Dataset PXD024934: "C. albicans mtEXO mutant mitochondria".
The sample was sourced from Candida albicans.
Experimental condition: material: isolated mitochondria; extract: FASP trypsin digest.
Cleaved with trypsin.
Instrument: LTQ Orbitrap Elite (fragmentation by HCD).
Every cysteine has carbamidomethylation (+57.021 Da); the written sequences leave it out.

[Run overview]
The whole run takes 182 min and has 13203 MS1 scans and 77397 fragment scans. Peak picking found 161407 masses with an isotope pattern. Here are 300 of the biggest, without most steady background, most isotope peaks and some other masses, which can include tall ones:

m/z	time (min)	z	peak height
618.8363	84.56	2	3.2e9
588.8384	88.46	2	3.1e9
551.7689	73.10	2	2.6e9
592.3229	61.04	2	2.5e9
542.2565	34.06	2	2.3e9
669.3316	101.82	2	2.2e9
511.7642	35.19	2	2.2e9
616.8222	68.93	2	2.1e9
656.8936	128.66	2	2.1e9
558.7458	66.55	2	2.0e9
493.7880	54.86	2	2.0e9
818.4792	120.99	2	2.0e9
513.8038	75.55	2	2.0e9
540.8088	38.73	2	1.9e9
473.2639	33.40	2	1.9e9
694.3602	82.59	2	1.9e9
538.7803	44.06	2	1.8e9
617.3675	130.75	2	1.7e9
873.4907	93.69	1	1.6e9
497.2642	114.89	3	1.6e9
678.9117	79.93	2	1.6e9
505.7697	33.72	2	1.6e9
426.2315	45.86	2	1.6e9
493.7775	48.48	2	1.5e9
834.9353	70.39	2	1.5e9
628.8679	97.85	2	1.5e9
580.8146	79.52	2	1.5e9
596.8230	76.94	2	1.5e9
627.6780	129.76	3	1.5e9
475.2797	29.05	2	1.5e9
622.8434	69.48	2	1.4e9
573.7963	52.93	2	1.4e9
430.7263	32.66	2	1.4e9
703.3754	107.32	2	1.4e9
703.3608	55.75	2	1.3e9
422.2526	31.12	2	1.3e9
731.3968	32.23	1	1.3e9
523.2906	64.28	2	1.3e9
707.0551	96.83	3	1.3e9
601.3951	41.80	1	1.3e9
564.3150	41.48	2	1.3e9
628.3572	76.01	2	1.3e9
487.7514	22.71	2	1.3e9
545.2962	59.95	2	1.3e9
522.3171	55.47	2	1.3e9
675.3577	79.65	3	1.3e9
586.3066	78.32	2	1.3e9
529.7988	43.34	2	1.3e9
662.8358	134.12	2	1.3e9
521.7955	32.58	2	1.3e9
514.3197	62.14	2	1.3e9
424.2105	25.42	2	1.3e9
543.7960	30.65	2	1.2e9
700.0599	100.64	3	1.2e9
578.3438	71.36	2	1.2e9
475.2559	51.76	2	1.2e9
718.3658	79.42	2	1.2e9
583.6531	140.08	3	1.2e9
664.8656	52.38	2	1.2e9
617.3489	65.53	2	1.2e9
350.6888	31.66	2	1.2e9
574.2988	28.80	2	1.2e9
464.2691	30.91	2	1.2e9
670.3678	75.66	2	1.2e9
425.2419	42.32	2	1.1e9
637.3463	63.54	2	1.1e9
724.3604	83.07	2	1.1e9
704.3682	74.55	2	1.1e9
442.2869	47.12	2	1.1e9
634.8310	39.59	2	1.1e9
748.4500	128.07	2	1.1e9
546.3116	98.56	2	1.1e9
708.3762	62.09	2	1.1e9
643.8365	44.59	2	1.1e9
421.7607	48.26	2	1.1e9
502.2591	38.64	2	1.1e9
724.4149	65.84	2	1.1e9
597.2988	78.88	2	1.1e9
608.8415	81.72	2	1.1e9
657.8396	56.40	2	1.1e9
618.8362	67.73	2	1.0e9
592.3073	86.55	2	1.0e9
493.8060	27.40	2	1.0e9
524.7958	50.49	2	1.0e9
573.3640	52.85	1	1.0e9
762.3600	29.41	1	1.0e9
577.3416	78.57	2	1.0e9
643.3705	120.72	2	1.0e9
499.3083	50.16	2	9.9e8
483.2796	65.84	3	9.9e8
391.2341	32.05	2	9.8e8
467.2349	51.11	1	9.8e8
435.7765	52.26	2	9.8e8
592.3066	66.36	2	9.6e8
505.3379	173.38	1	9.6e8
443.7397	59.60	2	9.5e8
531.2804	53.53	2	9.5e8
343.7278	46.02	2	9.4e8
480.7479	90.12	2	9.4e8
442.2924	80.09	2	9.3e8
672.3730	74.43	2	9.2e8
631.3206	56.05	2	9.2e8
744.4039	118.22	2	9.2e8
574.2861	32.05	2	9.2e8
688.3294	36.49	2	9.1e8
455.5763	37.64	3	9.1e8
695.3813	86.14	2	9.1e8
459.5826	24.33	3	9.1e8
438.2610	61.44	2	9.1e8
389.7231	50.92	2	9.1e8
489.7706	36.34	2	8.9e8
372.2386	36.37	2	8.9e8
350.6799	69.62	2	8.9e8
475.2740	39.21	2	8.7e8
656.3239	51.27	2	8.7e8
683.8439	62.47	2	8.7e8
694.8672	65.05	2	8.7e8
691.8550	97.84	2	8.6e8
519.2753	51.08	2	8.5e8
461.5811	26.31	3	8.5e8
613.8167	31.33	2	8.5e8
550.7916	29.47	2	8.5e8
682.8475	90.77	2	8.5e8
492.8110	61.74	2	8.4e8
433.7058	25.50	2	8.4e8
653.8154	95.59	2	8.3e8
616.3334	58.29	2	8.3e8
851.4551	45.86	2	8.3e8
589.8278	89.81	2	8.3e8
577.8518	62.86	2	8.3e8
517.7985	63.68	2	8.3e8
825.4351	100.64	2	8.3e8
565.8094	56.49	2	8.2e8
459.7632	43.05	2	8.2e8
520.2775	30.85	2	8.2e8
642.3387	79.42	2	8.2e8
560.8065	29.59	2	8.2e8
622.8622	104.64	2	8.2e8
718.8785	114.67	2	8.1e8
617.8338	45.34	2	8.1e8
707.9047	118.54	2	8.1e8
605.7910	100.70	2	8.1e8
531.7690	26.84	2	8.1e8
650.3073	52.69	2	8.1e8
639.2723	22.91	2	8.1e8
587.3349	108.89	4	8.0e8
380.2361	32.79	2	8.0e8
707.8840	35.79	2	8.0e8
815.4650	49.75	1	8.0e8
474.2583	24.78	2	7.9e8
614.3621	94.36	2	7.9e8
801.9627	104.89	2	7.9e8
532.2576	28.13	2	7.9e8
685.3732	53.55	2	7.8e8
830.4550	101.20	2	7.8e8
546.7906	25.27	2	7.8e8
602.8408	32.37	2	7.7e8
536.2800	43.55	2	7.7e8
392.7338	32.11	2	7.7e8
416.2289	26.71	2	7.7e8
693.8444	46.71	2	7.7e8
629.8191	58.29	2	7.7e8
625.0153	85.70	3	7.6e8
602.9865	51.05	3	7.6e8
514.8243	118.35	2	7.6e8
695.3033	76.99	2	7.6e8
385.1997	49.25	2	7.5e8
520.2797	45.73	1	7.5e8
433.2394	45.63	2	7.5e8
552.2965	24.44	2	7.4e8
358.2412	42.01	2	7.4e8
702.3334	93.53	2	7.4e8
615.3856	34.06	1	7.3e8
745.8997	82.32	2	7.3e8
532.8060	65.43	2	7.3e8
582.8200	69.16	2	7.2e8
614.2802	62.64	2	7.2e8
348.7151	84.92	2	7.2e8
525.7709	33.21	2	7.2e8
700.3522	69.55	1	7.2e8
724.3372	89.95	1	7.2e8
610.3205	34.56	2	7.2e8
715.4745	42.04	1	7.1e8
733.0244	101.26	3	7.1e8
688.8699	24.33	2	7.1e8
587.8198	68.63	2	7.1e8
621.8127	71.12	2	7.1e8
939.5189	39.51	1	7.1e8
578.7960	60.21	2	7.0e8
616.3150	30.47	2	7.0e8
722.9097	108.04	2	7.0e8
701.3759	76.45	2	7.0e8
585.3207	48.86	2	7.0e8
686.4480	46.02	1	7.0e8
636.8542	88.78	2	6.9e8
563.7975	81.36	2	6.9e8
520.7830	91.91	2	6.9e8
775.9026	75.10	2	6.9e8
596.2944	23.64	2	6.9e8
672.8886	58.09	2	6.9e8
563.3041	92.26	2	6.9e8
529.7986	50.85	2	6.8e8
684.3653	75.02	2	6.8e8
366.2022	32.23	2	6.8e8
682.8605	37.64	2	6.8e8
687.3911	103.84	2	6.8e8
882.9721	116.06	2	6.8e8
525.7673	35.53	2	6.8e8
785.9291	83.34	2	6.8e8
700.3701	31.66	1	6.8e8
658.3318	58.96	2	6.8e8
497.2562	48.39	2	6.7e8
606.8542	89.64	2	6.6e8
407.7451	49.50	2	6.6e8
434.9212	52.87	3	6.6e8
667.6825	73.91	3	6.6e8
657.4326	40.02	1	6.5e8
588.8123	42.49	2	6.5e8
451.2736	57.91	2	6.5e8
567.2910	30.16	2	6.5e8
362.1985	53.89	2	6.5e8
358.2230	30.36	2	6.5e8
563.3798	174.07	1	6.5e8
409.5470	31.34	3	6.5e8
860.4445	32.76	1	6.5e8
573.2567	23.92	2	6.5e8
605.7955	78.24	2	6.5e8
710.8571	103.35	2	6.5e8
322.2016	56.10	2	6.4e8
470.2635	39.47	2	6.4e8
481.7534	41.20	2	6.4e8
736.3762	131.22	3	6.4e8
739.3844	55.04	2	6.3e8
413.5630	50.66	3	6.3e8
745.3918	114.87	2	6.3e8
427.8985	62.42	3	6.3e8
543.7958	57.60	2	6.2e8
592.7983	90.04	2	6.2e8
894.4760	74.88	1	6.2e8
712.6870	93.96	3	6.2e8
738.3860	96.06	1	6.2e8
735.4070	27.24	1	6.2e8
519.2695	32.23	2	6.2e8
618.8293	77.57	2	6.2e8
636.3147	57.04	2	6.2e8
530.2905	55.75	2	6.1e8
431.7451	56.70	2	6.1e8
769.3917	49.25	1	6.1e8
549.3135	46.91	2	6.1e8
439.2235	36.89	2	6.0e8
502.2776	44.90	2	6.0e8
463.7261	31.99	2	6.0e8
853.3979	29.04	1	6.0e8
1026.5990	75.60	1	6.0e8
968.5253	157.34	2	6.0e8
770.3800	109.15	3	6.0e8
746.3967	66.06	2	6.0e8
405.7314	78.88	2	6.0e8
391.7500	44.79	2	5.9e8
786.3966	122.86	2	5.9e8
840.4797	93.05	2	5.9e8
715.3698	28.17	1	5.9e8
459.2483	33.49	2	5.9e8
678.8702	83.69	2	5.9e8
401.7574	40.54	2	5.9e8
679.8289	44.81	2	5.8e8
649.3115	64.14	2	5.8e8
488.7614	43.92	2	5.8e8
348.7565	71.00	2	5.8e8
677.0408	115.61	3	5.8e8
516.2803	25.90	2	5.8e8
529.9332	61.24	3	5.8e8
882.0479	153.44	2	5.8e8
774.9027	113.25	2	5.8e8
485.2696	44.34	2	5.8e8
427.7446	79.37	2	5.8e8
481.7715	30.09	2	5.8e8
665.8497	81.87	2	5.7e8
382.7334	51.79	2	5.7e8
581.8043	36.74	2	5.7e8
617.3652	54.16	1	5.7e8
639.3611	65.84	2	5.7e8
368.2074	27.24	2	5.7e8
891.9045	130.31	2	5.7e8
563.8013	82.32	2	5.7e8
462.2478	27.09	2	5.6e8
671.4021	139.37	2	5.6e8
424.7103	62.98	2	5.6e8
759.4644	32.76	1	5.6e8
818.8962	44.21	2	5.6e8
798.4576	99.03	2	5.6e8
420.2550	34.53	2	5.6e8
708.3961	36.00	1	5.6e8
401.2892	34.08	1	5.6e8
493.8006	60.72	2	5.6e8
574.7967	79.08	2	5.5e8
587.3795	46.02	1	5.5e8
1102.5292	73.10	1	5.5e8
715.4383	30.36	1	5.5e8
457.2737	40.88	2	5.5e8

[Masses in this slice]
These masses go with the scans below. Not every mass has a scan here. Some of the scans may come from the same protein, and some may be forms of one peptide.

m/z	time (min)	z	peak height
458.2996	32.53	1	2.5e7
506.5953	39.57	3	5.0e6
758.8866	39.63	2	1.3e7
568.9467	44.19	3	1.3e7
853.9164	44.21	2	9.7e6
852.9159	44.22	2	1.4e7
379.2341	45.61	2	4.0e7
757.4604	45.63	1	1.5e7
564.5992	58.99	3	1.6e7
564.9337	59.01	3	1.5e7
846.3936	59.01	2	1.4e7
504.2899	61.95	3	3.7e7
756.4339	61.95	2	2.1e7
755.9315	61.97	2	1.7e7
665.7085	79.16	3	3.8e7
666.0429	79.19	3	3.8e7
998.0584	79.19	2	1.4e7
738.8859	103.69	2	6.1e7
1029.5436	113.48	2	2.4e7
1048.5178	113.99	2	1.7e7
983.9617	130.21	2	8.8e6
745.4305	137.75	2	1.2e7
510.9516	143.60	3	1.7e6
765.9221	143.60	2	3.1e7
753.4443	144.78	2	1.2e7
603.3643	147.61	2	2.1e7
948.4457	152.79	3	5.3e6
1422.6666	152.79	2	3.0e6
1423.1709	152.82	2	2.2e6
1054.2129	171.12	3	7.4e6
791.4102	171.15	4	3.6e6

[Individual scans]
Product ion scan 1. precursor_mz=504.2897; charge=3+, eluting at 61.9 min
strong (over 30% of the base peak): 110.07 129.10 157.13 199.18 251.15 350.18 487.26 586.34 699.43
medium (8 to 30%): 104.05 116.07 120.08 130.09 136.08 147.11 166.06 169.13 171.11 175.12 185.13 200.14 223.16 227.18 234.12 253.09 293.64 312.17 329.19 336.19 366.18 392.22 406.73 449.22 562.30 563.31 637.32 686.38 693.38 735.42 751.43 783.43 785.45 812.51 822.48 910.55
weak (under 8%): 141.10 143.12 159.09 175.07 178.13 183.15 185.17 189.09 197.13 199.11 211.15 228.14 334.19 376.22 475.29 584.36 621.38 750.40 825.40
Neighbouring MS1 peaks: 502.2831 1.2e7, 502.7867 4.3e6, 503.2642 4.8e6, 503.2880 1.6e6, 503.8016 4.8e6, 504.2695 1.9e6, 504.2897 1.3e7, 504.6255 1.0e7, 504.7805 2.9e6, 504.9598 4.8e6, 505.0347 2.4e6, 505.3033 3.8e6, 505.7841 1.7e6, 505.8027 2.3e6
Explained peaks:
m/z 175.12: y1
m/z 329.19: y3
m/z 487.26: y5
m/z 586.34: y6
m/z 812.51: y8
m/z 475.29: y9^2
m/z 251.15: b2
m/z 366.18: b3
m/z 562.30: b5
m/z 350.18: b6^2
m/z 406.73: b7^2
m/z 312.17: y3-NH3
m/z 223.16: a2
m/z 334.19: int(PVH)
m/z 449.22: int(HDPV)
m/z 110.07: imm. H
Candidates:
1. LHDPVHILVGTPGR	high, 99%
Protein: ATP-dependent RNA helicase DHH1 (DHH1, Q5AAW3)

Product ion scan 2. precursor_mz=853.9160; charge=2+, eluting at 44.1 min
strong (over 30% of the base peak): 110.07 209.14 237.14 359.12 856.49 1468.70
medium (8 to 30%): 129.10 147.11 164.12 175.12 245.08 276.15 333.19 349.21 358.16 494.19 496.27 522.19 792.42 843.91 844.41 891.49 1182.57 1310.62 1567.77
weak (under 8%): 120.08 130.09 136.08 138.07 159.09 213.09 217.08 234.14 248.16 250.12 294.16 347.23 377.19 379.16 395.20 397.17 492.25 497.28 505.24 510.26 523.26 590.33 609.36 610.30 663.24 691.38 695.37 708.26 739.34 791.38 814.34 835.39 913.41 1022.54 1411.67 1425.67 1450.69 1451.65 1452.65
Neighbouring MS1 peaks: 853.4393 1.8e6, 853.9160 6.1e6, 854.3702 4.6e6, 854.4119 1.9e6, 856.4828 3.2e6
Explained peaks:
m/z 175.12: y1
m/z 590.33: y6
m/z 691.38: y7
m/z 792.42: y8
m/z 891.49: y9
m/z 1022.54: y10
m/z 1182.57: y11
m/z 1310.62: y12
m/z 1411.67: y13
m/z 1468.70: y14
m/z 1567.77: y15
m/z 237.14: b2
m/z 294.16: b3
m/z 395.20: b4
m/z 523.26: b5
m/z 814.34: b7
m/z 913.41: b8
m/z 1450.69: y14-H2O
m/z 276.15: b3-H2O
m/z 377.19: b4-H2O
m/z 209.14: a2
m/z 843.91: p-H2O^2
m/z 844.41: p-NH3^2
m/z 110.07: imm. H
Candidates:
1. HVGTQCMVTTGGTSLR as its M+2 isotope	high, 99%
Protein: ATP-dependent RNA helicase DHH1 (DHH1, Q5AAW3)

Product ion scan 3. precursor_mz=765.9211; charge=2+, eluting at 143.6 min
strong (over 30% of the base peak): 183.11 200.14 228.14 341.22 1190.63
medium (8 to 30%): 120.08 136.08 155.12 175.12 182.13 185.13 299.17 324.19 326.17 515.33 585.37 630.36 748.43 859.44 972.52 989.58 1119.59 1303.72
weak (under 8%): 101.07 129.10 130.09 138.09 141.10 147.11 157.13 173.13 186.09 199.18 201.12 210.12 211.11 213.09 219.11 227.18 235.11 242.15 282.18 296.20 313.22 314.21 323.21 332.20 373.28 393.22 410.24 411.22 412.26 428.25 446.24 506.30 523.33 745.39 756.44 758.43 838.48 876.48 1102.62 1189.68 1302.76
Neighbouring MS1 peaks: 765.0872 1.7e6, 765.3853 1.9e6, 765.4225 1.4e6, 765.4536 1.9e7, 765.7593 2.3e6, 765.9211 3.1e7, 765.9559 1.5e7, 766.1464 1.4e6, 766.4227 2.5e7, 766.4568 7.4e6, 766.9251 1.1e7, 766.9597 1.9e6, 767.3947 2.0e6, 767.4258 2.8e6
Explained peaks:
m/z 175.12: y1
m/z 515.33: y4
m/z 630.36: y5
m/z 745.39: y6
m/z 859.44: y7
m/z 972.52: y8
m/z 1119.59: y9
m/z 1190.63: y10
m/z 1303.72: y11
m/z 228.14: b2
m/z 341.22: b3
m/z 412.26: b4
m/z 210.12: b2-H2O
m/z 211.11: b2-NH3
m/z 323.21: b3-H2O
m/z 324.19: b3-NH3
m/z 200.14: a2
m/z 313.22: a3
m/z 157.13: int(IA-CO)
m/z 185.13: int(IA)
m/z 199.18: int(LI-CO)
m/z 219.11: int(AF)
m/z 227.18: int(LI)
m/z 332.20: int(IAF)
m/z 446.24: int(AFLN)
m/z 120.08: imm. F
Candidates:
1. NLIAFLNDDNLIR	high, 99%
Protein: Ent3p (ENT3, A0A1D8PGL6)

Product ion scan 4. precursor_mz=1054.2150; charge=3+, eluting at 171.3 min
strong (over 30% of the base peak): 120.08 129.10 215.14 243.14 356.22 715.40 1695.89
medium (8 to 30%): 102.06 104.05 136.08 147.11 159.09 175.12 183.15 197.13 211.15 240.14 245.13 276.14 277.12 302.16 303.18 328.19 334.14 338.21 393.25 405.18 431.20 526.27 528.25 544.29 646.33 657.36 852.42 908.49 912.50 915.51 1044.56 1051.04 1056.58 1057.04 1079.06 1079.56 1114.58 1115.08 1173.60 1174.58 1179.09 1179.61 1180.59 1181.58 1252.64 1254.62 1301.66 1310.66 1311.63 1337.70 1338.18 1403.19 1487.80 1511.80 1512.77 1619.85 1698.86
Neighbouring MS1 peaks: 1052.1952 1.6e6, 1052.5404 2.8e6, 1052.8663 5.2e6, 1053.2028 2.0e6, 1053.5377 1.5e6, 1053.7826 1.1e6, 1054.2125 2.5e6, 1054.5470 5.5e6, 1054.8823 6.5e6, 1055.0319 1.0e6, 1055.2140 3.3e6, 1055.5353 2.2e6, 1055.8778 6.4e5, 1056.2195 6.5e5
Explained peaks:
m/z 175.12: y1
m/z 303.18: y3
m/z 715.40: y7
m/z 915.51: y9
m/z 1044.56: y10
m/z 1173.60: y11
m/z 1301.66: y12
m/z 1511.80: y14
m/z 1695.89: y16
m/z 912.50: y17^2
m/z 1079.06: y20^2
m/z 1114.58: y21^2
m/z 1179.09: y22^2
m/z 1252.64: y23^2
m/z 1337.70: y25^2
m/z 243.14: b2
m/z 356.22: b3
m/z 544.29: b5
m/z 657.36: b6
m/z 338.21: b3-H2O
m/z 526.27: b5-H2O
m/z 102.06: a1
m/z 215.14: a2
m/z 183.15: int(PI-CO)
m/z 211.15: int(PI)
m/z 245.13: int(LM)
m/z 276.14: int(AGF)
m/z 277.12: int(FE)
m/z 302.16: int(LMG)
m/z 334.14: int(GFE)
m/z 405.18: int(FEAG)
m/z 104.05: imm. M
m/z 120.08: imm. F
m/z 1079.56: y20^2 isotope
m/z 1115.08: y21^2 isotope
Candidates:
1. ELLMGIFEAGFEKPSPIQEESIPMALAGR	high, 99%
Protein: ATP-dependent RNA helicase DHH1 (DHH1, Q5AAW3)

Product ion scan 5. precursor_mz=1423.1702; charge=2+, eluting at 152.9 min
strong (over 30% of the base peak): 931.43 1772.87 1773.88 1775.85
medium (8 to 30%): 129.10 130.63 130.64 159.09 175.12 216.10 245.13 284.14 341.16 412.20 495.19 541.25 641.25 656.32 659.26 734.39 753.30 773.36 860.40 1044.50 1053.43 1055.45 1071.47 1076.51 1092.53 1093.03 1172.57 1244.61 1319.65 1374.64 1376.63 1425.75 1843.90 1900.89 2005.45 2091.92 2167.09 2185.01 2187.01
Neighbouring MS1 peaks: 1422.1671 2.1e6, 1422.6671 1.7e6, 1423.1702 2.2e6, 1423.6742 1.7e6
Explained peaks:
m/z 175.12: y1
m/z 773.36: y6
m/z 860.40: y7
m/z 931.43: y8
m/z 1044.50: y9
m/z 1172.57: y10
m/z 1374.64: y12
m/z 1772.87: y16
m/z 1843.90: y17
m/z 1900.89: y18
m/z 1092.53: y20^2
m/z 659.26: b6
m/z 641.25: b6-H2O
m/z 1053.43: b10-NH3
m/z 216.10: int(ASG)
m/z 341.16: int(PWG)
m/z 412.20: int(PWGA)
m/z 159.09: imm. W
m/z 1093.03: y20^2 isotope
m/z 1773.88: y16 isotope
Candidates:
1. EATNNEPWGAPSTLMAQIASGTYNYR as its M+3 isotope	fairly high, 90%
Protein: Ent3p (ENT3, A0A1D8PGL6)

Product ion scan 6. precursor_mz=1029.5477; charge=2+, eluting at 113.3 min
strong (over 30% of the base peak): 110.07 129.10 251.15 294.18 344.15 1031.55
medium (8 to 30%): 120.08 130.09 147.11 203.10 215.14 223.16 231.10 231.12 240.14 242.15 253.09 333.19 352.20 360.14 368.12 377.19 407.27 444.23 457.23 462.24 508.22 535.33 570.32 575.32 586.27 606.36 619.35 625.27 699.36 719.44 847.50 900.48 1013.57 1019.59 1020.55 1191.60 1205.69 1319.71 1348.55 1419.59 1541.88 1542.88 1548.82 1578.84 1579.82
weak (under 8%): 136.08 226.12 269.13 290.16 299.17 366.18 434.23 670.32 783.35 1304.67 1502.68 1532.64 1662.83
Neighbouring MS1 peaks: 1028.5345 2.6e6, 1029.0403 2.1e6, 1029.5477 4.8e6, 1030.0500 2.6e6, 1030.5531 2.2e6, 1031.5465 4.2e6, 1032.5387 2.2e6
Explained peaks:
m/z 147.11: y1
m/z 294.18: y2
m/z 407.27: y3
m/z 535.33: y5
m/z 606.36: y6
m/z 719.44: y7
m/z 847.50: y9
m/z 1019.59: y11
m/z 1205.69: y13
m/z 1319.71: y14
m/z 900.48: y18^2
m/z 625.27: b5
m/z 129.10: y1-H2O
m/z 130.09: y1-NH3
m/z 240.14: b2-H2O
m/z 377.19: b3-H2O
m/z 242.15: int(GAL)
m/z 344.15: int(DDL)
m/z 368.12: int(HDD)
m/z 110.07: imm. H
m/z 120.08: imm. F
Candidates:
1. EKHDDLNSVTAGALAGALFK as its M+1 isotope	fairly high, 90%
Protein: Mitochondrial import inner membrane translocase subunit TIM23 (TIM23, Q59YG5)

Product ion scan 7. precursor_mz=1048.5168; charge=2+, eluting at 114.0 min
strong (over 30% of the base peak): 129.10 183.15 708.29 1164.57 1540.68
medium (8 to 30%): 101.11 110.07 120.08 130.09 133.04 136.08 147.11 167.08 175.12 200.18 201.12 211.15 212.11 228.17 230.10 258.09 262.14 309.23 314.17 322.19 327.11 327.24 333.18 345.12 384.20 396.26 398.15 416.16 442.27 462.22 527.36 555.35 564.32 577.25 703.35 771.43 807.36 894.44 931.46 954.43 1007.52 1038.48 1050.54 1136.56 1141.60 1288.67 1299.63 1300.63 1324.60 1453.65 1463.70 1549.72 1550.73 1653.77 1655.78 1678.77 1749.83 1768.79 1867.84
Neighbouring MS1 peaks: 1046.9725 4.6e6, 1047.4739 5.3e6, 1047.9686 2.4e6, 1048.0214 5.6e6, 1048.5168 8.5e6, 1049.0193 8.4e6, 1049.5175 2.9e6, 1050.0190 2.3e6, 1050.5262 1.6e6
Explained peaks:
m/z 147.11: y1
m/z 262.14: y2
m/z 333.18: y3
m/z 462.22: y4
m/z 577.25: y5
m/z 708.29: y6
m/z 807.36: y7
m/z 954.43: y8
m/z 1164.57: y10
m/z 1324.60: y11
m/z 1453.65: y12
m/z 1540.68: y13
m/z 1653.77: y14
m/z 1768.79: y15
m/z 1867.84: y16
m/z 228.17: b2
m/z 327.24: b3
m/z 442.27: b4
m/z 555.35: b5
m/z 771.43: b7
m/z 931.46: b8
m/z 1141.60: b10
m/z 1288.67: b11
m/z 129.10: y1-H2O
m/z 130.09: y1-NH3
m/z 211.15: b2-NH3
m/z 309.23: b3-H2O
m/z 101.11: a1
m/z 200.18: a2
m/z 527.36: a5
m/z 201.12: int(LS)
m/z 230.10: int(CP-CO)
m/z 258.09: int(CP)
m/z 314.17: int(VVD)
m/z 703.35: int(PLFVMD)
m/z 120.08: imm. F
m/z 133.04: imm. C(cam)
Candidates:
1. KVVDLSECPLFVMDEADK as its M+1 isotope	high, 99%
Protein: ATP-dependent RNA helicase DHH1 (DHH1, Q5AAW3)

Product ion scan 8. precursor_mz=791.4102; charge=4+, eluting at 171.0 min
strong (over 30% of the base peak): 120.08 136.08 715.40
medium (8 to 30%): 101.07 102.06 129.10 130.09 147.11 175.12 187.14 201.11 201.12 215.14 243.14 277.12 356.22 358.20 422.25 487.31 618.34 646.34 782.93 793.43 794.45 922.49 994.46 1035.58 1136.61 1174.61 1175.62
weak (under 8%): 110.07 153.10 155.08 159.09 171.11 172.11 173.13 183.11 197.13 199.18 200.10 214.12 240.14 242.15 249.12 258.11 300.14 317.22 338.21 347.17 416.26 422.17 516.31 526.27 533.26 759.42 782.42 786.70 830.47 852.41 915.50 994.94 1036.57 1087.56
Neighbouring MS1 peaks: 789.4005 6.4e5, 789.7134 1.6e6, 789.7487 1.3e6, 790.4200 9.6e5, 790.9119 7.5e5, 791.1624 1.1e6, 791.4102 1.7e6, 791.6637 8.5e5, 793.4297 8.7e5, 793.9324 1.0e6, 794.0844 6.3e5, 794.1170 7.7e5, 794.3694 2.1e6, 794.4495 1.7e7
Explained peaks:
m/z 175.12: y1
m/z 416.26: y4
m/z 487.31: y5
m/z 618.34: y6
m/z 715.40: y7
m/z 358.20: y7^2
m/z 243.14: b2
m/z 356.22: b3
m/z 338.21: b3-H2O
m/z 526.27: b5-H2O
m/z 102.06: a1
m/z 215.14: a2
m/z 242.15: int(LAG)
m/z 258.11: int(EAG)
m/z 300.14: int(PMA)
m/z 101.07: imm. Q
m/z 120.08: imm. F
Candidates:
1. ELLMGIFEAGFEKPSPIQEESIPMALAGR as its M+2 isotope	medium, 80%
2. ELLMGIFEAGFEKPSPIQ(deam)EESIPMALAGR as its M+1 isotope	very low, 10%
Protein: ATP-dependent RNA helicase DHH1 (DHH1, Q5AAW3)

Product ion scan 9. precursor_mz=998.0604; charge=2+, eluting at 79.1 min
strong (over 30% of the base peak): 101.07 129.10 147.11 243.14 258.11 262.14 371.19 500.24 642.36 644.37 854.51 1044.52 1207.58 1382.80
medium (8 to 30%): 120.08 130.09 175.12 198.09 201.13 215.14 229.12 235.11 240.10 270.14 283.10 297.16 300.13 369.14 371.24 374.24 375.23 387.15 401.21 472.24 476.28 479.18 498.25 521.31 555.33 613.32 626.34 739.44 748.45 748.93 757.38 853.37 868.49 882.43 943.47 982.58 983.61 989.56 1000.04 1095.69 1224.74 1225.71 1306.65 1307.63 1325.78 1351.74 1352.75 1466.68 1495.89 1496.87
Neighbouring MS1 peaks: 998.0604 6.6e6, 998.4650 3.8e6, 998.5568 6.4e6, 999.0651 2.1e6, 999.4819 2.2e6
Explained peaks:
m/z 147.11: y1
m/z 262.14: y2
m/z 375.23: y3
m/z 476.28: y4
m/z 644.37: y6
m/z 854.51: y8
m/z 1095.69: y10
m/z 1224.74: y11
m/z 1325.78: y12
m/z 1382.80: y13
m/z 1495.89: y14
m/z 748.45: y14^2
m/z 243.14: b2
m/z 371.19: b3
m/z 500.24: b4
m/z 613.32: b5
m/z 129.10: y1-H2O
m/z 130.09: y1-NH3
m/z 739.44: y7-H2O
m/z 868.49: y16-NH3^2
m/z 882.43: b8-H2O
m/z 215.14: a2
m/z 989.56: p-NH3^2
m/z 201.13: int(ID-CO)
m/z 229.12: int(ID)
m/z 240.10: int(EQ-H2O)
m/z 258.11: int(EQ)
m/z 369.14: int(EQE-H2O)
m/z 387.15: int(EQE)
m/z 401.21: int(ELGT)
m/z 101.07: imm. Q
Candidates:
1. IEQELGTEIKPIPATIDK	high, 99%
Protein: ATP-dependent RNA helicase DHH1 (DHH1, Q5AAW3)

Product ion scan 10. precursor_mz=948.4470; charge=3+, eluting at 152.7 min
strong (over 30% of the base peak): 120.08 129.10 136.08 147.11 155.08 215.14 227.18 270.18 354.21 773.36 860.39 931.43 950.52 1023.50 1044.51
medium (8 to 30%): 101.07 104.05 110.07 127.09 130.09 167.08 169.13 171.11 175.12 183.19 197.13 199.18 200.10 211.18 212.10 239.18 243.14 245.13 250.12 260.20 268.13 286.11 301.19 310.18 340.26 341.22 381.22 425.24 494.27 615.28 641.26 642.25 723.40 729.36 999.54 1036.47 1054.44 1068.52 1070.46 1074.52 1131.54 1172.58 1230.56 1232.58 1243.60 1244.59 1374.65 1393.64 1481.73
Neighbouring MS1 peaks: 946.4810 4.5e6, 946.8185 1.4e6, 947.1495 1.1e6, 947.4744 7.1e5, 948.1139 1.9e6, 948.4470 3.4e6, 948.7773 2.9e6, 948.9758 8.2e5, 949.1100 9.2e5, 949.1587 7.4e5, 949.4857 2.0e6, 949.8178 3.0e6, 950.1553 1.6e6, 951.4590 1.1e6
Explained peaks:
m/z 175.12: y1
m/z 615.28: y4
m/z 773.36: y6
m/z 860.39: y7
m/z 931.43: y8
m/z 1044.51: y9
m/z 1172.58: y10
m/z 1243.60: y11
m/z 1374.65: y12
m/z 1070.46: b10
m/z 641.26: b6-H2O
m/z 101.07: imm. Q
m/z 104.05: imm. M
m/z 136.08: imm. Y
Candidates:
1. EATNNEPWGAPSTLMAQIASGTYNYR as its M+1 isotope	fairly high, 90%
Protein: Ent3p (ENT3, A0A1D8PGL6)

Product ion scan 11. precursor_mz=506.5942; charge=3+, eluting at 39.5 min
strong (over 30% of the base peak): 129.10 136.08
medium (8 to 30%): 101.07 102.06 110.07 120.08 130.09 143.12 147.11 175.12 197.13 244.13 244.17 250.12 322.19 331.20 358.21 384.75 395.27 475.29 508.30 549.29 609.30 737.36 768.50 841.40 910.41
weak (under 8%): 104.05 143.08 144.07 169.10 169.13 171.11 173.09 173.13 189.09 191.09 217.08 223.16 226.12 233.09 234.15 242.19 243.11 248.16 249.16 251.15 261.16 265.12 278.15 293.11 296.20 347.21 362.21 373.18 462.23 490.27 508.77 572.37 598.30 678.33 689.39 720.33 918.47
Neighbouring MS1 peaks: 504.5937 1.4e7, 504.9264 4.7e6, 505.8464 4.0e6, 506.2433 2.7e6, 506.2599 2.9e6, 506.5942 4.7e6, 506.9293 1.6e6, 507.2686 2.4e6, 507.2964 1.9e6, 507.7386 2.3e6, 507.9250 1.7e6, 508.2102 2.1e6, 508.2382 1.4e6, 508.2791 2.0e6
Explained peaks:
m/z 147.11: y1
m/z 248.16: y2
m/z 362.21: y3
m/z 475.29: y4
m/z 689.39: y6
m/z 217.08: b2
m/z 373.18: b3
m/z 598.30: b5
m/z 129.10: y1-H2O
m/z 130.09: y1-NH3
m/z 173.09: y3-NH3^2
m/z 189.09: a2
m/z 101.07: imm. Q
m/z 102.06: imm. E
Candidates:
1. DTRPQTEDVLNTK as its M+1 isotope	fairly high, 90%
Protein: ATP-dependent RNA helicase DHH1 (DHH1, Q5AAW3)

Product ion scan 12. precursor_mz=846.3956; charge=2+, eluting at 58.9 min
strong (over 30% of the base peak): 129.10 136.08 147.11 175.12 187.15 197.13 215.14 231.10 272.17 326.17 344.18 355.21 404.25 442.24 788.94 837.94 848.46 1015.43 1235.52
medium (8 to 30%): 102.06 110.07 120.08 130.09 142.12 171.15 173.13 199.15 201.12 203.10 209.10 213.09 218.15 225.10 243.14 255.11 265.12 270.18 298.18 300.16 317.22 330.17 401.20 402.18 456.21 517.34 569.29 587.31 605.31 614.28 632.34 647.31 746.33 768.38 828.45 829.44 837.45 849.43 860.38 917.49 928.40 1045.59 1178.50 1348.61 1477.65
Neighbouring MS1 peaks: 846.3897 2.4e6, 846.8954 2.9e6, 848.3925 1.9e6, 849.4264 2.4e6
Explained peaks:
m/z 147.11: y1
m/z 218.15: y2
m/z 355.21: y3
m/z 442.24: y4
m/z 605.31: y5
m/z 768.38: y6
m/z 928.40: y7
m/z 1015.43: y8
m/z 1178.50: y9
m/z 1235.52: y10
m/z 1348.61: y11
m/z 1477.65: y12
m/z 215.14: b2
m/z 344.18: b3
m/z 129.10: y1-H2O
m/z 130.09: y1-NH3
m/z 201.12: y2-NH3
m/z 197.13: b2-H2O
m/z 326.17: b3-H2O
m/z 187.15: a2
m/z 203.10: int(TE-CO)
m/z 209.10: int(HA)
m/z 213.09: int(TE-H2O)
m/z 225.10: int(SH)
m/z 231.10: int(TE)
m/z 243.14: int(EL)
m/z 300.16: int(ELG)
m/z 401.20: int(TELG)
m/z 102.06: imm. E
m/z 110.07: imm. H
m/z 136.08: imm. Y
Candidates:
1. ITELGYSCYYSHAK	high, 99%
Protein: ATP-dependent RNA helicase DHH1 (DHH1, Q5AAW3)

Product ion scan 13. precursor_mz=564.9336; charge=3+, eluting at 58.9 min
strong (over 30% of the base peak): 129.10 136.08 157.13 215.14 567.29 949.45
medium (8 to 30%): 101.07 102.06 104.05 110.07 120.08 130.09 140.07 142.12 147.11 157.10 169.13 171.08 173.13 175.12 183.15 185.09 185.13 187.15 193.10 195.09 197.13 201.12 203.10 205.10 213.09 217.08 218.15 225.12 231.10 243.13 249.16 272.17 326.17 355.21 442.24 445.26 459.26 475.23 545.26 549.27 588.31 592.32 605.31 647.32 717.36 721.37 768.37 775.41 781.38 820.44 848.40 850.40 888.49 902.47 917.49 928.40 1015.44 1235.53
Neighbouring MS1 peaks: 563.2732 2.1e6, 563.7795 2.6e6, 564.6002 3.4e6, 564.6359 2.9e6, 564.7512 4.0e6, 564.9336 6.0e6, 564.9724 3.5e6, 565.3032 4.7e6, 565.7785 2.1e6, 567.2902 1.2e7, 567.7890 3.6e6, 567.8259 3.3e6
Explained peaks:
m/z 147.11: y1
m/z 218.15: y2
m/z 355.21: y3
m/z 442.24: y4
m/z 605.31: y5
m/z 768.37: y6
m/z 928.40: y7
m/z 1015.44: y8
m/z 1235.53: y10
m/z 215.14: b2
m/z 129.10: y1-H2O
m/z 130.09: y1-NH3
m/z 201.12: y2-NH3
m/z 197.13: b2-H2O
m/z 326.17: b3-H2O
m/z 187.15: a2
m/z 102.06: imm. E
m/z 110.07: imm. H
m/z 136.08: imm. Y
Candidates:
1. ITELGYSCYYSHAK as its M+1 isotope	high, 99%
Protein: ATP-dependent RNA helicase DHH1 (DHH1, Q5AAW3)

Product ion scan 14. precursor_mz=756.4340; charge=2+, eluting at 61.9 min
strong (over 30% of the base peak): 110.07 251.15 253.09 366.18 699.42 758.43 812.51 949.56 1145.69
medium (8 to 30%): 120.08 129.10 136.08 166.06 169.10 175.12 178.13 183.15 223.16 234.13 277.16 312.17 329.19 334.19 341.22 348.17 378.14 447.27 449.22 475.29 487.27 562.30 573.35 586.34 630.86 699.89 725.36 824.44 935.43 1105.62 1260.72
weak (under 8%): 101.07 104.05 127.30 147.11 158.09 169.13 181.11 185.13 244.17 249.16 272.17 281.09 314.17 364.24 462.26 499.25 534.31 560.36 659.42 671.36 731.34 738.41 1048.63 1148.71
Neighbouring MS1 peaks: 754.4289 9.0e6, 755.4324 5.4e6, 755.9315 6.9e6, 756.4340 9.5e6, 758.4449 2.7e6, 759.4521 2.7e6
Explained peaks:
m/z 175.12: y1
m/z 329.19: y3
m/z 487.27: y5
m/z 586.34: y6
m/z 699.42: y7
m/z 812.51: y8
m/z 949.56: y9
m/z 475.29: y9^2
m/z 1048.63: y10
m/z 1145.69: y11
m/z 573.35: y11^2
m/z 1260.72: y12
m/z 630.86: y12^2
m/z 251.15: b2
m/z 366.18: b3
m/z 562.30: b5
m/z 158.09: y1-NH3
m/z 312.17: y3-NH3
m/z 348.17: b3-H2O
m/z 223.16: a2
m/z 534.31: a5
m/z 253.09: int(HD)
m/z 334.19: int(PVH)
m/z 364.24: int(HIL)
m/z 447.27: int(PVHI)
m/z 449.22: int(HDPV)
m/z 560.36: int(PVHIL)
m/z 659.42: int(PVHILV)
m/z 110.07: imm. H
Candidates:
1. LHDPVHILVGTPGR as its M+1 isotope	high, 99%
Protein: ATP-dependent RNA helicase DHH1 (DHH1, Q5AAW3)

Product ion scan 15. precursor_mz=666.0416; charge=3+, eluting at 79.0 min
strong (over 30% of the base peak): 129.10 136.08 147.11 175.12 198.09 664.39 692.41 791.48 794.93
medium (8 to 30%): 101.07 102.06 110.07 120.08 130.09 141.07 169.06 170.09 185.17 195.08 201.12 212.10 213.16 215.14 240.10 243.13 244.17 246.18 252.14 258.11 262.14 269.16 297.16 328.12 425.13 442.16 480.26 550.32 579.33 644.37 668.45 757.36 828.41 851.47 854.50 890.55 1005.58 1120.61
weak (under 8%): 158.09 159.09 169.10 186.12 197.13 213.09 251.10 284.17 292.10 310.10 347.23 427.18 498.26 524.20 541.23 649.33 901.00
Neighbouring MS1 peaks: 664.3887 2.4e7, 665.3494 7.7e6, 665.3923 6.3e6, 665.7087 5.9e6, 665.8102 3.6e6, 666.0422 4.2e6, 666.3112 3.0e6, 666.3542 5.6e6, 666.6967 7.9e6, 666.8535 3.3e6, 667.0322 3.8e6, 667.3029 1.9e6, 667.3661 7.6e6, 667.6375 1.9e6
Explained peaks:
m/z 147.11: y1
m/z 262.14: y2
m/z 644.37: y6
m/z 854.50: y8
m/z 243.13: b2
m/z 129.10: y1-H2O
m/z 130.09: y1-NH3
m/z 215.14: a2
m/z 101.07: imm. Q
m/z 102.06: imm. E
Candidates:
1. IEQELGTEIKPIPATIDK as its M+1 isotope	fairly high, 85%
2. none of these	very low, 15%
Protein: ATP-dependent RNA helicase DHH1 (DHH1, Q5AAW3)

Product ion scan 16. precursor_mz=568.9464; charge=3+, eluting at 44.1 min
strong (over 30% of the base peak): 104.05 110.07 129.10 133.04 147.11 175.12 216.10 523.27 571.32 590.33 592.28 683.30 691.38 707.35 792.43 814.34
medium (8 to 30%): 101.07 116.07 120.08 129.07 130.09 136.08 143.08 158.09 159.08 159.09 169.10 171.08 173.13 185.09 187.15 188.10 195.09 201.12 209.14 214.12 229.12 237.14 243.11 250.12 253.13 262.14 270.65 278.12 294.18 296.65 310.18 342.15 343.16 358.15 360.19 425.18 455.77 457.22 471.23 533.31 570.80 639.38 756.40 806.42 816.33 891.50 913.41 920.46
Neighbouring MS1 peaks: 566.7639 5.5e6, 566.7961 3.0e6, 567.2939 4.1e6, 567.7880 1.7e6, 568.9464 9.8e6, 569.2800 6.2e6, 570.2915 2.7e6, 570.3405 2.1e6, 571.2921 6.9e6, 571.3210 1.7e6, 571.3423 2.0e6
Explained peaks:
m/z 175.12: y1
m/z 533.31: y5
m/z 590.33: y6
m/z 691.38: y7
m/z 792.43: y8
m/z 891.50: y9
m/z 471.23: y13^3
m/z 237.14: b2
m/z 523.27: b5
m/z 262.14: b5^2
m/z 683.30: b6
m/z 342.15: b6^2
m/z 814.34: b7
m/z 913.41: b8
m/z 158.09: y1-NH3
m/z 253.13: b5-H2O^2
m/z 209.14: a2
m/z 159.08: int(GT)
m/z 173.13: int(VT-CO)
m/z 201.12: int(VT)
m/z 216.10: int(TGG)
m/z 101.07: imm. Q
m/z 104.05: imm. M
m/z 110.07: imm. H
m/z 133.04: imm. C(cam)
Candidates:
1. HVGTQCMVTTGGTSLR	high, 99%
Protein: ATP-dependent RNA helicase DHH1 (DHH1, Q5AAW3)

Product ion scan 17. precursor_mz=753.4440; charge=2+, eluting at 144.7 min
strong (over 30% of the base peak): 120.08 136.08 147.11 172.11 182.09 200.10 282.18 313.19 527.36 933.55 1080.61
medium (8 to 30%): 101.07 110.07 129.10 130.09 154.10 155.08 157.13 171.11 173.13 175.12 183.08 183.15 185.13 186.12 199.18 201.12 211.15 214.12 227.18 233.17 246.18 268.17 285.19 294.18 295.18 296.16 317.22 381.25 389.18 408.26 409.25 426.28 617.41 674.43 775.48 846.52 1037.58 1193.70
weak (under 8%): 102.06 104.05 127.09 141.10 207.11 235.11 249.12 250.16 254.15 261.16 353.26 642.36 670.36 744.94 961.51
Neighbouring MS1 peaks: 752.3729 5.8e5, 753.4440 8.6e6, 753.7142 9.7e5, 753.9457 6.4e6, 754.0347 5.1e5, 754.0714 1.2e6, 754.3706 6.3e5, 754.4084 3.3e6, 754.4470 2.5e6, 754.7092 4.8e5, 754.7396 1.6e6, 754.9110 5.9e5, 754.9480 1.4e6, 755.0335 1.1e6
Explained peaks:
m/z 147.11: y1
m/z 246.18: y2
m/z 317.22: y3
m/z 527.36: y5
m/z 674.43: y6
m/z 775.48: y7
m/z 846.52: y8
m/z 933.55: y9
m/z 1080.61: y10
m/z 1193.70: y11
m/z 200.10: b2
m/z 313.19: b3
m/z 426.28: b4
m/z 129.10: y1-H2O
m/z 130.09: y1-NH3
m/z 182.09: b2-H2O
m/z 183.08: b2-NH3
m/z 295.18: b3-H2O
m/z 296.16: b3-NH3
m/z 408.26: b4-H2O
m/z 409.25: b4-NH3
m/z 642.36: b6-H2O
m/z 961.51: b9-H2O
m/z 101.07: a1
m/z 172.11: a2
m/z 285.19: a3
m/z 157.13: int(AL-CO)
m/z 171.11: int(AV)
m/z 183.15: int(PL-CO)
m/z 185.13: int(AL)
m/z 199.18: int(LL-CO)
m/z 207.11: int(FS-CO)
m/z 211.15: int(PL)
m/z 227.18: int(LL)
m/z 233.17: int(LF-CO)
m/z 235.11: int(FS)
m/z 249.12: int(TF)
m/z 261.16: int(LF)
m/z 282.18: int(PLA)
m/z 381.25: int(PLAV)
m/z 120.08: imm. F
Candidates:
1. QALLFSATFPLAVK	high, 99%
Protein: ATP-dependent RNA helicase DHH1 (DHH1, Q5AAW3)

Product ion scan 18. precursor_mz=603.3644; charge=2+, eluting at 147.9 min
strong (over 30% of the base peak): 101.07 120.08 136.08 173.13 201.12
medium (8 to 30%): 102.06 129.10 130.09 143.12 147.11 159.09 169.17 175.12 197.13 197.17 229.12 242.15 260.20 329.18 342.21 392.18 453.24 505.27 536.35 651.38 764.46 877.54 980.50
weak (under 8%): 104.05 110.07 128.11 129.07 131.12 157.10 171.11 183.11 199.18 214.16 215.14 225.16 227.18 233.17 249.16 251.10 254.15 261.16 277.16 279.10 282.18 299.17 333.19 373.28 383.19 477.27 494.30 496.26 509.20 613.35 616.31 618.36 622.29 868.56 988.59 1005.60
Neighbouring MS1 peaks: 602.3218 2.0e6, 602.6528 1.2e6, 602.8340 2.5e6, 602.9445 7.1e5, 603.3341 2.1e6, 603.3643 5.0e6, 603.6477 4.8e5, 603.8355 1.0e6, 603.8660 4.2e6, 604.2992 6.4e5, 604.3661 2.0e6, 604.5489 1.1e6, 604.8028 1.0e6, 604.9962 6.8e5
Explained peaks:
m/z 147.11: y1
m/z 260.20: y2
m/z 373.28: y3
m/z 536.35: y4
m/z 651.38: y5
m/z 764.46: y6
m/z 877.54: y7
m/z 1005.60: y8
m/z 201.12: b2
m/z 329.18: b3
m/z 129.10: y1-H2O
m/z 130.09: y1-NH3
m/z 988.59: y8-NH3
m/z 494.30: y8-H2O^2
m/z 183.11: b2-H2O
m/z 173.13: a2
m/z 199.18: int(LL-CO)
m/z 214.16: int(LQ-CO)
m/z 227.18: int(LL)
m/z 229.12: int(LD)
m/z 242.15: int(LQ)
m/z 249.16: int(YL-CO)
m/z 251.10: int(DY-CO)
m/z 277.16: int(YL)
m/z 279.10: int(DY)
m/z 342.21: int(LLD)
m/z 392.18: int(LDY)
m/z 505.27: int(LLDY)
m/z 101.07: imm. Q
m/z 136.08: imm. Y
Candidates:
1. SLQLLDYLIK	high, 99%
Protein: Ent3p (ENT3, A0A1D8PGL6)

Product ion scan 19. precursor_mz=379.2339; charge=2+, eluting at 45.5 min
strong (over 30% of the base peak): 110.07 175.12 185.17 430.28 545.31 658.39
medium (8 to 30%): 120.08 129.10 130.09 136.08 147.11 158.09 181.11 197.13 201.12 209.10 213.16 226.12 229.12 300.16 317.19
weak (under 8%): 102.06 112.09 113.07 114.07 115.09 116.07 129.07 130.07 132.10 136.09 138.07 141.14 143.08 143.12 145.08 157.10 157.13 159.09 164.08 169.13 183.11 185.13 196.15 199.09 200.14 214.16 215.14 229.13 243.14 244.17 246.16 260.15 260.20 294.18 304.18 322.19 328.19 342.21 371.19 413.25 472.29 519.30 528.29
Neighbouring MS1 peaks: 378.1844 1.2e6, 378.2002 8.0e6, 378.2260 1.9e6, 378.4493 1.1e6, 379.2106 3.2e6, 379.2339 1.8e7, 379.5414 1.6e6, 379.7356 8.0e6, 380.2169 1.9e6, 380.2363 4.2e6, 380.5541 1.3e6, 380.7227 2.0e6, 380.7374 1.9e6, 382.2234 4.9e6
Explained peaks:
m/z 175.12: y1
m/z 246.16: y2
m/z 317.19: y3
m/z 430.28: y4
m/z 545.31: y5
m/z 658.39: y6
m/z 213.16: b2
m/z 328.19: b3
m/z 158.09: y1-NH3
m/z 229.13: y2-NH3
m/z 413.25: y4-NH3
m/z 528.29: y5-NH3
m/z 185.17: a2
m/z 115.09: int(AA-CO)
m/z 143.08: int(AA)
m/z 157.13: int(LA-CO)
m/z 185.13: int(LA)
m/z 201.12: int(LD-CO)
m/z 229.12: int(LD)
m/z 342.21: int(LDL)
m/z 371.19: int(DLAA)
m/z 112.09: imm. R-NH3
Candidates:
1. VLDLAAR	high, 99%
Protein: ATP-dependent RNA helicase DHH1 (DHH1, Q5AAW3)

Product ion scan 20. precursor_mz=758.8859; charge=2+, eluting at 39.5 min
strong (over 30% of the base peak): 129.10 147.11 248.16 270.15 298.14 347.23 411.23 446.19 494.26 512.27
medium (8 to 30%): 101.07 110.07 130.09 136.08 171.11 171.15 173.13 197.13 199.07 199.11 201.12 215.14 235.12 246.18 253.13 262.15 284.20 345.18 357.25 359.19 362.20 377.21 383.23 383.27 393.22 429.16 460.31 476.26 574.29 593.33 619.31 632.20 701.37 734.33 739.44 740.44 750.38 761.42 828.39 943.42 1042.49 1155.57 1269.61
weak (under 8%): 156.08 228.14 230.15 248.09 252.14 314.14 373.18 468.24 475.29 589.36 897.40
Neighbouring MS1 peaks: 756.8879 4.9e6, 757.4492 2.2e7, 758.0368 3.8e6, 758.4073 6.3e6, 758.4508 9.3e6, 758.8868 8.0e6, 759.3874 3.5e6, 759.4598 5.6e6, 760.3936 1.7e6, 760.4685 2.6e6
Explained peaks:
m/z 147.11: y1
m/z 248.16: y2
m/z 362.20: y3
m/z 475.29: y4
m/z 701.37: y12^2
m/z 373.18: b3
m/z 828.39: b7
m/z 943.42: b8
m/z 1042.49: b9
m/z 1155.57: b10
m/z 1269.61: b11
m/z 129.10: y1-H2O
m/z 130.09: y1-NH3
m/z 230.15: y2-H2O
m/z 345.18: y3-NH3
m/z 199.07: b2-H2O
m/z 750.38: p-NH3^2
m/z 101.07: imm. Q
Candidates:
1. DTRPQTEDVLNTK	high, 99%
Protein: ATP-dependent RNA helicase DHH1 (DHH1, Q5AAW3)

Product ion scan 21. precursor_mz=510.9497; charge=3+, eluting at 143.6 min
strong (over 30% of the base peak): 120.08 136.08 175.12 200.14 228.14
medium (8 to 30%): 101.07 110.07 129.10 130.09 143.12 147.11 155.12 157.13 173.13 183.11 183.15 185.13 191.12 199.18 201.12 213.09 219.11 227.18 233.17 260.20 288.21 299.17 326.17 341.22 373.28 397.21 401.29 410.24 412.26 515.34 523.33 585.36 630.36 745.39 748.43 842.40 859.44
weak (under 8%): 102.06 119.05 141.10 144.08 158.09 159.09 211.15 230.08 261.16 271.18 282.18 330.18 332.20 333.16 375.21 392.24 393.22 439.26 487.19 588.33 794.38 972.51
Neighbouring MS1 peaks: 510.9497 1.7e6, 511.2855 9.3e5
Same neutral mass as scan 3, at another charge and at about the same time. Shared peaks include that scan's b3, b4, y1, y4, y5, y6, y7 and y8.
Explained peaks:
m/z 175.12: y1
m/z 288.21: y2
m/z 401.29: y3
m/z 515.34: y4
m/z 630.36: y5
m/z 745.39: y6
m/z 859.44: y7
m/z 972.51: y8
m/z 228.14: b2
m/z 341.22: b3
m/z 412.26: b4
m/z 158.09: y1-NH3
m/z 271.18: y2-NH3
m/z 842.40: y7-NH3
m/z 200.14: a2
m/z 157.13: int(IA-CO)
m/z 185.13: int(IA)
m/z 191.12: int(AF-CO)
m/z 199.18: int(LI-CO)
m/z 219.11: int(AF)
m/z 227.18: int(LI)
m/z 230.08: int(ND)
m/z 233.17: int(FL-CO)
m/z 261.16: int(FL)
m/z 332.20: int(IAF)
m/z 375.21: int(FLN)
m/z 120.08: imm. F
Candidates:
1. NLIAFLNDDNLIR	high, 99%
Protein: Ent3p (ENT3, A0A1D8PGL6)

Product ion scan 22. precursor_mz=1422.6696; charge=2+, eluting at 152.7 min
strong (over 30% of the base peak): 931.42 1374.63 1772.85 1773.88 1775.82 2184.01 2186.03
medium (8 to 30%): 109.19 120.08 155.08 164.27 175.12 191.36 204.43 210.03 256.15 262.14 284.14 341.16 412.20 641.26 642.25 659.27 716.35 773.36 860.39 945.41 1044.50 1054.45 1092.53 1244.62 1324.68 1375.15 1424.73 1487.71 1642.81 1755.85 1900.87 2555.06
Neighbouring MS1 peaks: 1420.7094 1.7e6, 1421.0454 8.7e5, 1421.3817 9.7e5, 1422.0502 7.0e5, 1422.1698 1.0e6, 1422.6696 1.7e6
Explained peaks:
m/z 175.12: y1
m/z 716.35: y5
m/z 773.36: y6
m/z 860.39: y7
m/z 931.42: y8
m/z 1044.50: y9
m/z 1374.63: y12
m/z 1487.71: y13
m/z 1772.85: y16
m/z 2184.01: y20
m/z 1092.53: y20^2
m/z 659.27: b6
m/z 1755.85: y16-NH3
m/z 641.26: b6-H2O
m/z 341.16: int(PWG)
Candidates:
1. EATNNEPWGAPSTLMAQIASGTYNYR as its M+2 isotope	fairly high, 90%
Protein: Ent3p (ENT3, A0A1D8PGL6)

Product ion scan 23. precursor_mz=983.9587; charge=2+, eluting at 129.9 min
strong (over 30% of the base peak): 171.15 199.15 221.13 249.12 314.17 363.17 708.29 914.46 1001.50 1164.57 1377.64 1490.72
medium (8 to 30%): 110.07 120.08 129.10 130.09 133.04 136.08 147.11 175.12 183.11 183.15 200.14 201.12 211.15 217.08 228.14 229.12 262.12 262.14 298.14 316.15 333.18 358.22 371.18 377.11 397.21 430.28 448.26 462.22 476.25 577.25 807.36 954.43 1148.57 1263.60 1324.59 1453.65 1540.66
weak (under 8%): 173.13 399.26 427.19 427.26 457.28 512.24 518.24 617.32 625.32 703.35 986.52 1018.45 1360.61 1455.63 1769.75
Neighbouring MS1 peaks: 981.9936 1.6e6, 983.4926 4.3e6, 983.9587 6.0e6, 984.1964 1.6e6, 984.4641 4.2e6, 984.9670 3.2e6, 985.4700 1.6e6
Explained peaks:
m/z 147.11: y1
m/z 262.14: y2
m/z 333.18: y3
m/z 462.22: y4
m/z 577.25: y5
m/z 708.29: y6
m/z 807.36: y7
m/z 954.43: y8
m/z 1164.57: y10
m/z 1324.59: y11
m/z 1453.65: y12
m/z 1540.66: y13
m/z 199.15: b2
m/z 314.17: b3
m/z 427.26: b4
m/z 129.10: y1-H2O
m/z 130.09: y1-NH3
m/z 316.15: y3-NH3
m/z 625.32: b6-H2O
m/z 171.15: a2
m/z 399.26: a4
m/z 173.13: int(LS-CO)
m/z 183.11: int(LS-H2O)
m/z 183.15: int(PL-CO)
m/z 201.12: int(LS)
m/z 211.15: int(PL)
m/z 217.08: int(SE)
m/z 229.12: int(DL)
m/z 358.22: int(PLF)
m/z 371.18: int(CPL)
m/z 377.11: int(SEC)
m/z 457.28: int(PLFV)
m/z 518.24: int(CPLF)
m/z 703.35: int(PLFVMD)
m/z 120.08: imm. F
m/z 133.04: imm. C(cam)
Candidates:
1. VVDLSECPLFVMDEADK	fairly high, 90%
Protein: ATP-dependent RNA helicase DHH1 (DHH1, Q5AAW3)
Further peaks fit a co-eluting peptide: TFNIINDFSPEEEAAIR (2+, m/z 983.48): y1 175.12, b2 249.12, b3 363.17, y4 430.28, b4 476.25, y8 914.46, y9 1001.50, y10 1148.57, y11 1263.60, y12 1377.64, y13 1490.72

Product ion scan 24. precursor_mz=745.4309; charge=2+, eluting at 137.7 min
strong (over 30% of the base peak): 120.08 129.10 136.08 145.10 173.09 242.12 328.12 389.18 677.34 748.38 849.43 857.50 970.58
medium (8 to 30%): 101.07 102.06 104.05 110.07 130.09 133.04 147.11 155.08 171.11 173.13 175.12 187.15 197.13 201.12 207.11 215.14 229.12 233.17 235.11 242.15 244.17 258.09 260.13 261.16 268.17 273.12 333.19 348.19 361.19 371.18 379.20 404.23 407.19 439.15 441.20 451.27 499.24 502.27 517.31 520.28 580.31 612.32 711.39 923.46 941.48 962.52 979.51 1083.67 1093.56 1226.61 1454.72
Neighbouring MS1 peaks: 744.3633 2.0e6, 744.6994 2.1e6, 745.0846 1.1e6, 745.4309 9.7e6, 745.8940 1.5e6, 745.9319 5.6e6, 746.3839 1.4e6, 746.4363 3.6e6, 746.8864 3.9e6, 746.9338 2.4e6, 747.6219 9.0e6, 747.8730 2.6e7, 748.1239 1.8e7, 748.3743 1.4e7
Explained peaks:
m/z 147.11: y1
m/z 857.50: y7
m/z 970.58: y8
m/z 1083.67: y9
m/z 173.09: b2
m/z 260.13: b3
m/z 407.19: b4
m/z 520.28: b5
m/z 129.10: y1-H2O
m/z 130.09: y1-NH3
m/z 155.08: b2-H2O
m/z 242.12: b3-H2O
m/z 389.18: b4-H2O
m/z 502.27: b5-H2O
m/z 145.10: a2
m/z 379.20: a4
m/z 348.19: int(SFI)
m/z 371.18: int(IPC)
m/z 499.24: int(PCLQ)
m/z 612.32: int(PCLQL)
m/z 711.39: int(PCLQLV)
m/z 101.07: imm. Q
m/z 120.08: imm. F
m/z 133.04: imm. C(cam)
Candidates:
1. TASFIIPCLQLVK	high, 99%
Protein: ATP-dependent RNA helicase DHH1 (DHH1, Q5AAW3)

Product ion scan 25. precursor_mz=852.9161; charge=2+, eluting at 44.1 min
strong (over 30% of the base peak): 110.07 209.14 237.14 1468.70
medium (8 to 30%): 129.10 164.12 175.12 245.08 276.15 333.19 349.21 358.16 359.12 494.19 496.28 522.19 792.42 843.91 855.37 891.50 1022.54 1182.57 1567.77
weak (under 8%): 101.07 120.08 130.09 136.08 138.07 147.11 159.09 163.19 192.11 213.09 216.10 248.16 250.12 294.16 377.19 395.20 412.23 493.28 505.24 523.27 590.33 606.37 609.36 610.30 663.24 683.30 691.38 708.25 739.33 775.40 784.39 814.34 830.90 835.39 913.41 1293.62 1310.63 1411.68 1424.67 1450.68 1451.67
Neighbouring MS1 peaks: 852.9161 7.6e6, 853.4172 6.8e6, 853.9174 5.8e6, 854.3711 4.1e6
Same neutral mass as scan 16, at another charge and at about the same time. Recurring here: that scan's b6, b7, b8, y1, y6, y7, y8 and y9.
Explained peaks:
m/z 175.12: y1
m/z 590.33: y6
m/z 691.38: y7
m/z 792.42: y8
m/z 891.50: y9
m/z 1022.54: y10
m/z 1182.57: y11
m/z 1310.63: y12
m/z 1411.68: y13
m/z 1468.70: y14
m/z 1567.77: y15
m/z 784.39: y15^2
m/z 237.14: b2
m/z 294.16: b3
m/z 395.20: b4
m/z 523.27: b5
m/z 683.30: b6
m/z 814.34: b7
m/z 913.41: b8
m/z 775.40: y8-NH3
m/z 1450.68: y14-H2O
m/z 1451.67: y14-NH3
m/z 276.15: b3-H2O
m/z 377.19: b4-H2O
m/z 209.14: a2
m/z 843.91: p-H2O^2
m/z 216.10: int(TGG)
m/z 101.07: imm. Q
m/z 110.07: imm. H
Candidates:
1. HVGTQCMVTTGGTSLR	high, 99%
Protein: ATP-dependent RNA helicase DHH1 (DHH1, Q5AAW3)

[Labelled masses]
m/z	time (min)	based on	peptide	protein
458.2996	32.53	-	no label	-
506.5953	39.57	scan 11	DTRPQTEDVLNTK as its M+1 isotope	DHH1
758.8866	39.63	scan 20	DTRPQTEDVLNTK	DHH1
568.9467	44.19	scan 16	HVGTQCMVTTGGTSLR	DHH1
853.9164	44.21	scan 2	HVGTQCMVTTGGTSLR as its M+2 isotope	DHH1
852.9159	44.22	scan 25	HVGTQCMVTTGGTSLR	DHH1
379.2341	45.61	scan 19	VLDLAAR	DHH1
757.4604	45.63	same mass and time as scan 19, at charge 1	VLDLAAR	DHH1
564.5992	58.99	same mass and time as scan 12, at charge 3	ITELGYSCYYSHAK	DHH1
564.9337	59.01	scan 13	ITELGYSCYYSHAK as its M+1 isotope	DHH1
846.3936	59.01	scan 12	ITELGYSCYYSHAK	DHH1
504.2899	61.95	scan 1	LHDPVHILVGTPGR	DHH1
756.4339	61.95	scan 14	LHDPVHILVGTPGR as its M+1 isotope	DHH1
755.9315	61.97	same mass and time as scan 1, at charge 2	LHDPVHILVGTPGR	DHH1
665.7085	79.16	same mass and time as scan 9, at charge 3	IEQELGTEIKPIPATIDK	DHH1
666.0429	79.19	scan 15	IEQELGTEIKPIPATIDK as its M+1 isotope	DHH1
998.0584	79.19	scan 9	IEQELGTEIKPIPATIDK	DHH1
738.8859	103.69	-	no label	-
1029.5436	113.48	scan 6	EKHDDLNSVTAGALAGALFK as its M+1 isotope	TIM23
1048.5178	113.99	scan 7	KVVDLSECPLFVMDEADK as its M+1 isotope	DHH1
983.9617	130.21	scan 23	VVDLSECPLFVMDEADK	DHH1
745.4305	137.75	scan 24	TASFIIPCLQLVK	DHH1
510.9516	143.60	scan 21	NLIAFLNDDNLIR	ENT3
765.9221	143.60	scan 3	NLIAFLNDDNLIR	ENT3
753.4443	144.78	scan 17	QALLFSATFPLAVK	DHH1
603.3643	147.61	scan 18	SLQLLDYLIK	ENT3
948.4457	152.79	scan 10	EATNNEPWGAPSTLMAQIASGTYNYR as its M+1 isotope	ENT3
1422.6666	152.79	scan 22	EATNNEPWGAPSTLMAQIASGTYNYR as its M+2 isotope	ENT3
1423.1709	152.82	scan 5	EATNNEPWGAPSTLMAQIASGTYNYR as its M+3 isotope	ENT3
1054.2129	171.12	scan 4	ELLMGIFEAGFEKPSPIQEESIPMALAGR	DHH1
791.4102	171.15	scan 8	ELLMGIFEAGFEKPSPIQEESIPMALAGR as its M+2 isotope (uncertain)	DHH1

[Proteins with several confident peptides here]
- Scans 1, 2, 4, 7, 8, 9, 11, 12, 13, 14, 15, 16, 17, 19, 20, 23, 24 and 25: 11 peptides of ATP-dependent RNA helicase DHH1 (DHH1, Q5AAW3). These scans cover residues 16-28, 40-68, 81-93, 124-139, 145-183, 205-218, 287-300 and 382-399 of its 549 residues.
- Scans 3, 5, 10, 18, 21 and 22: 3 peptides of Ent3p (ENT3, A0A1D8PGL6). These scans cover residues 39-64, 91-100 and 143-155 of its 452 residues.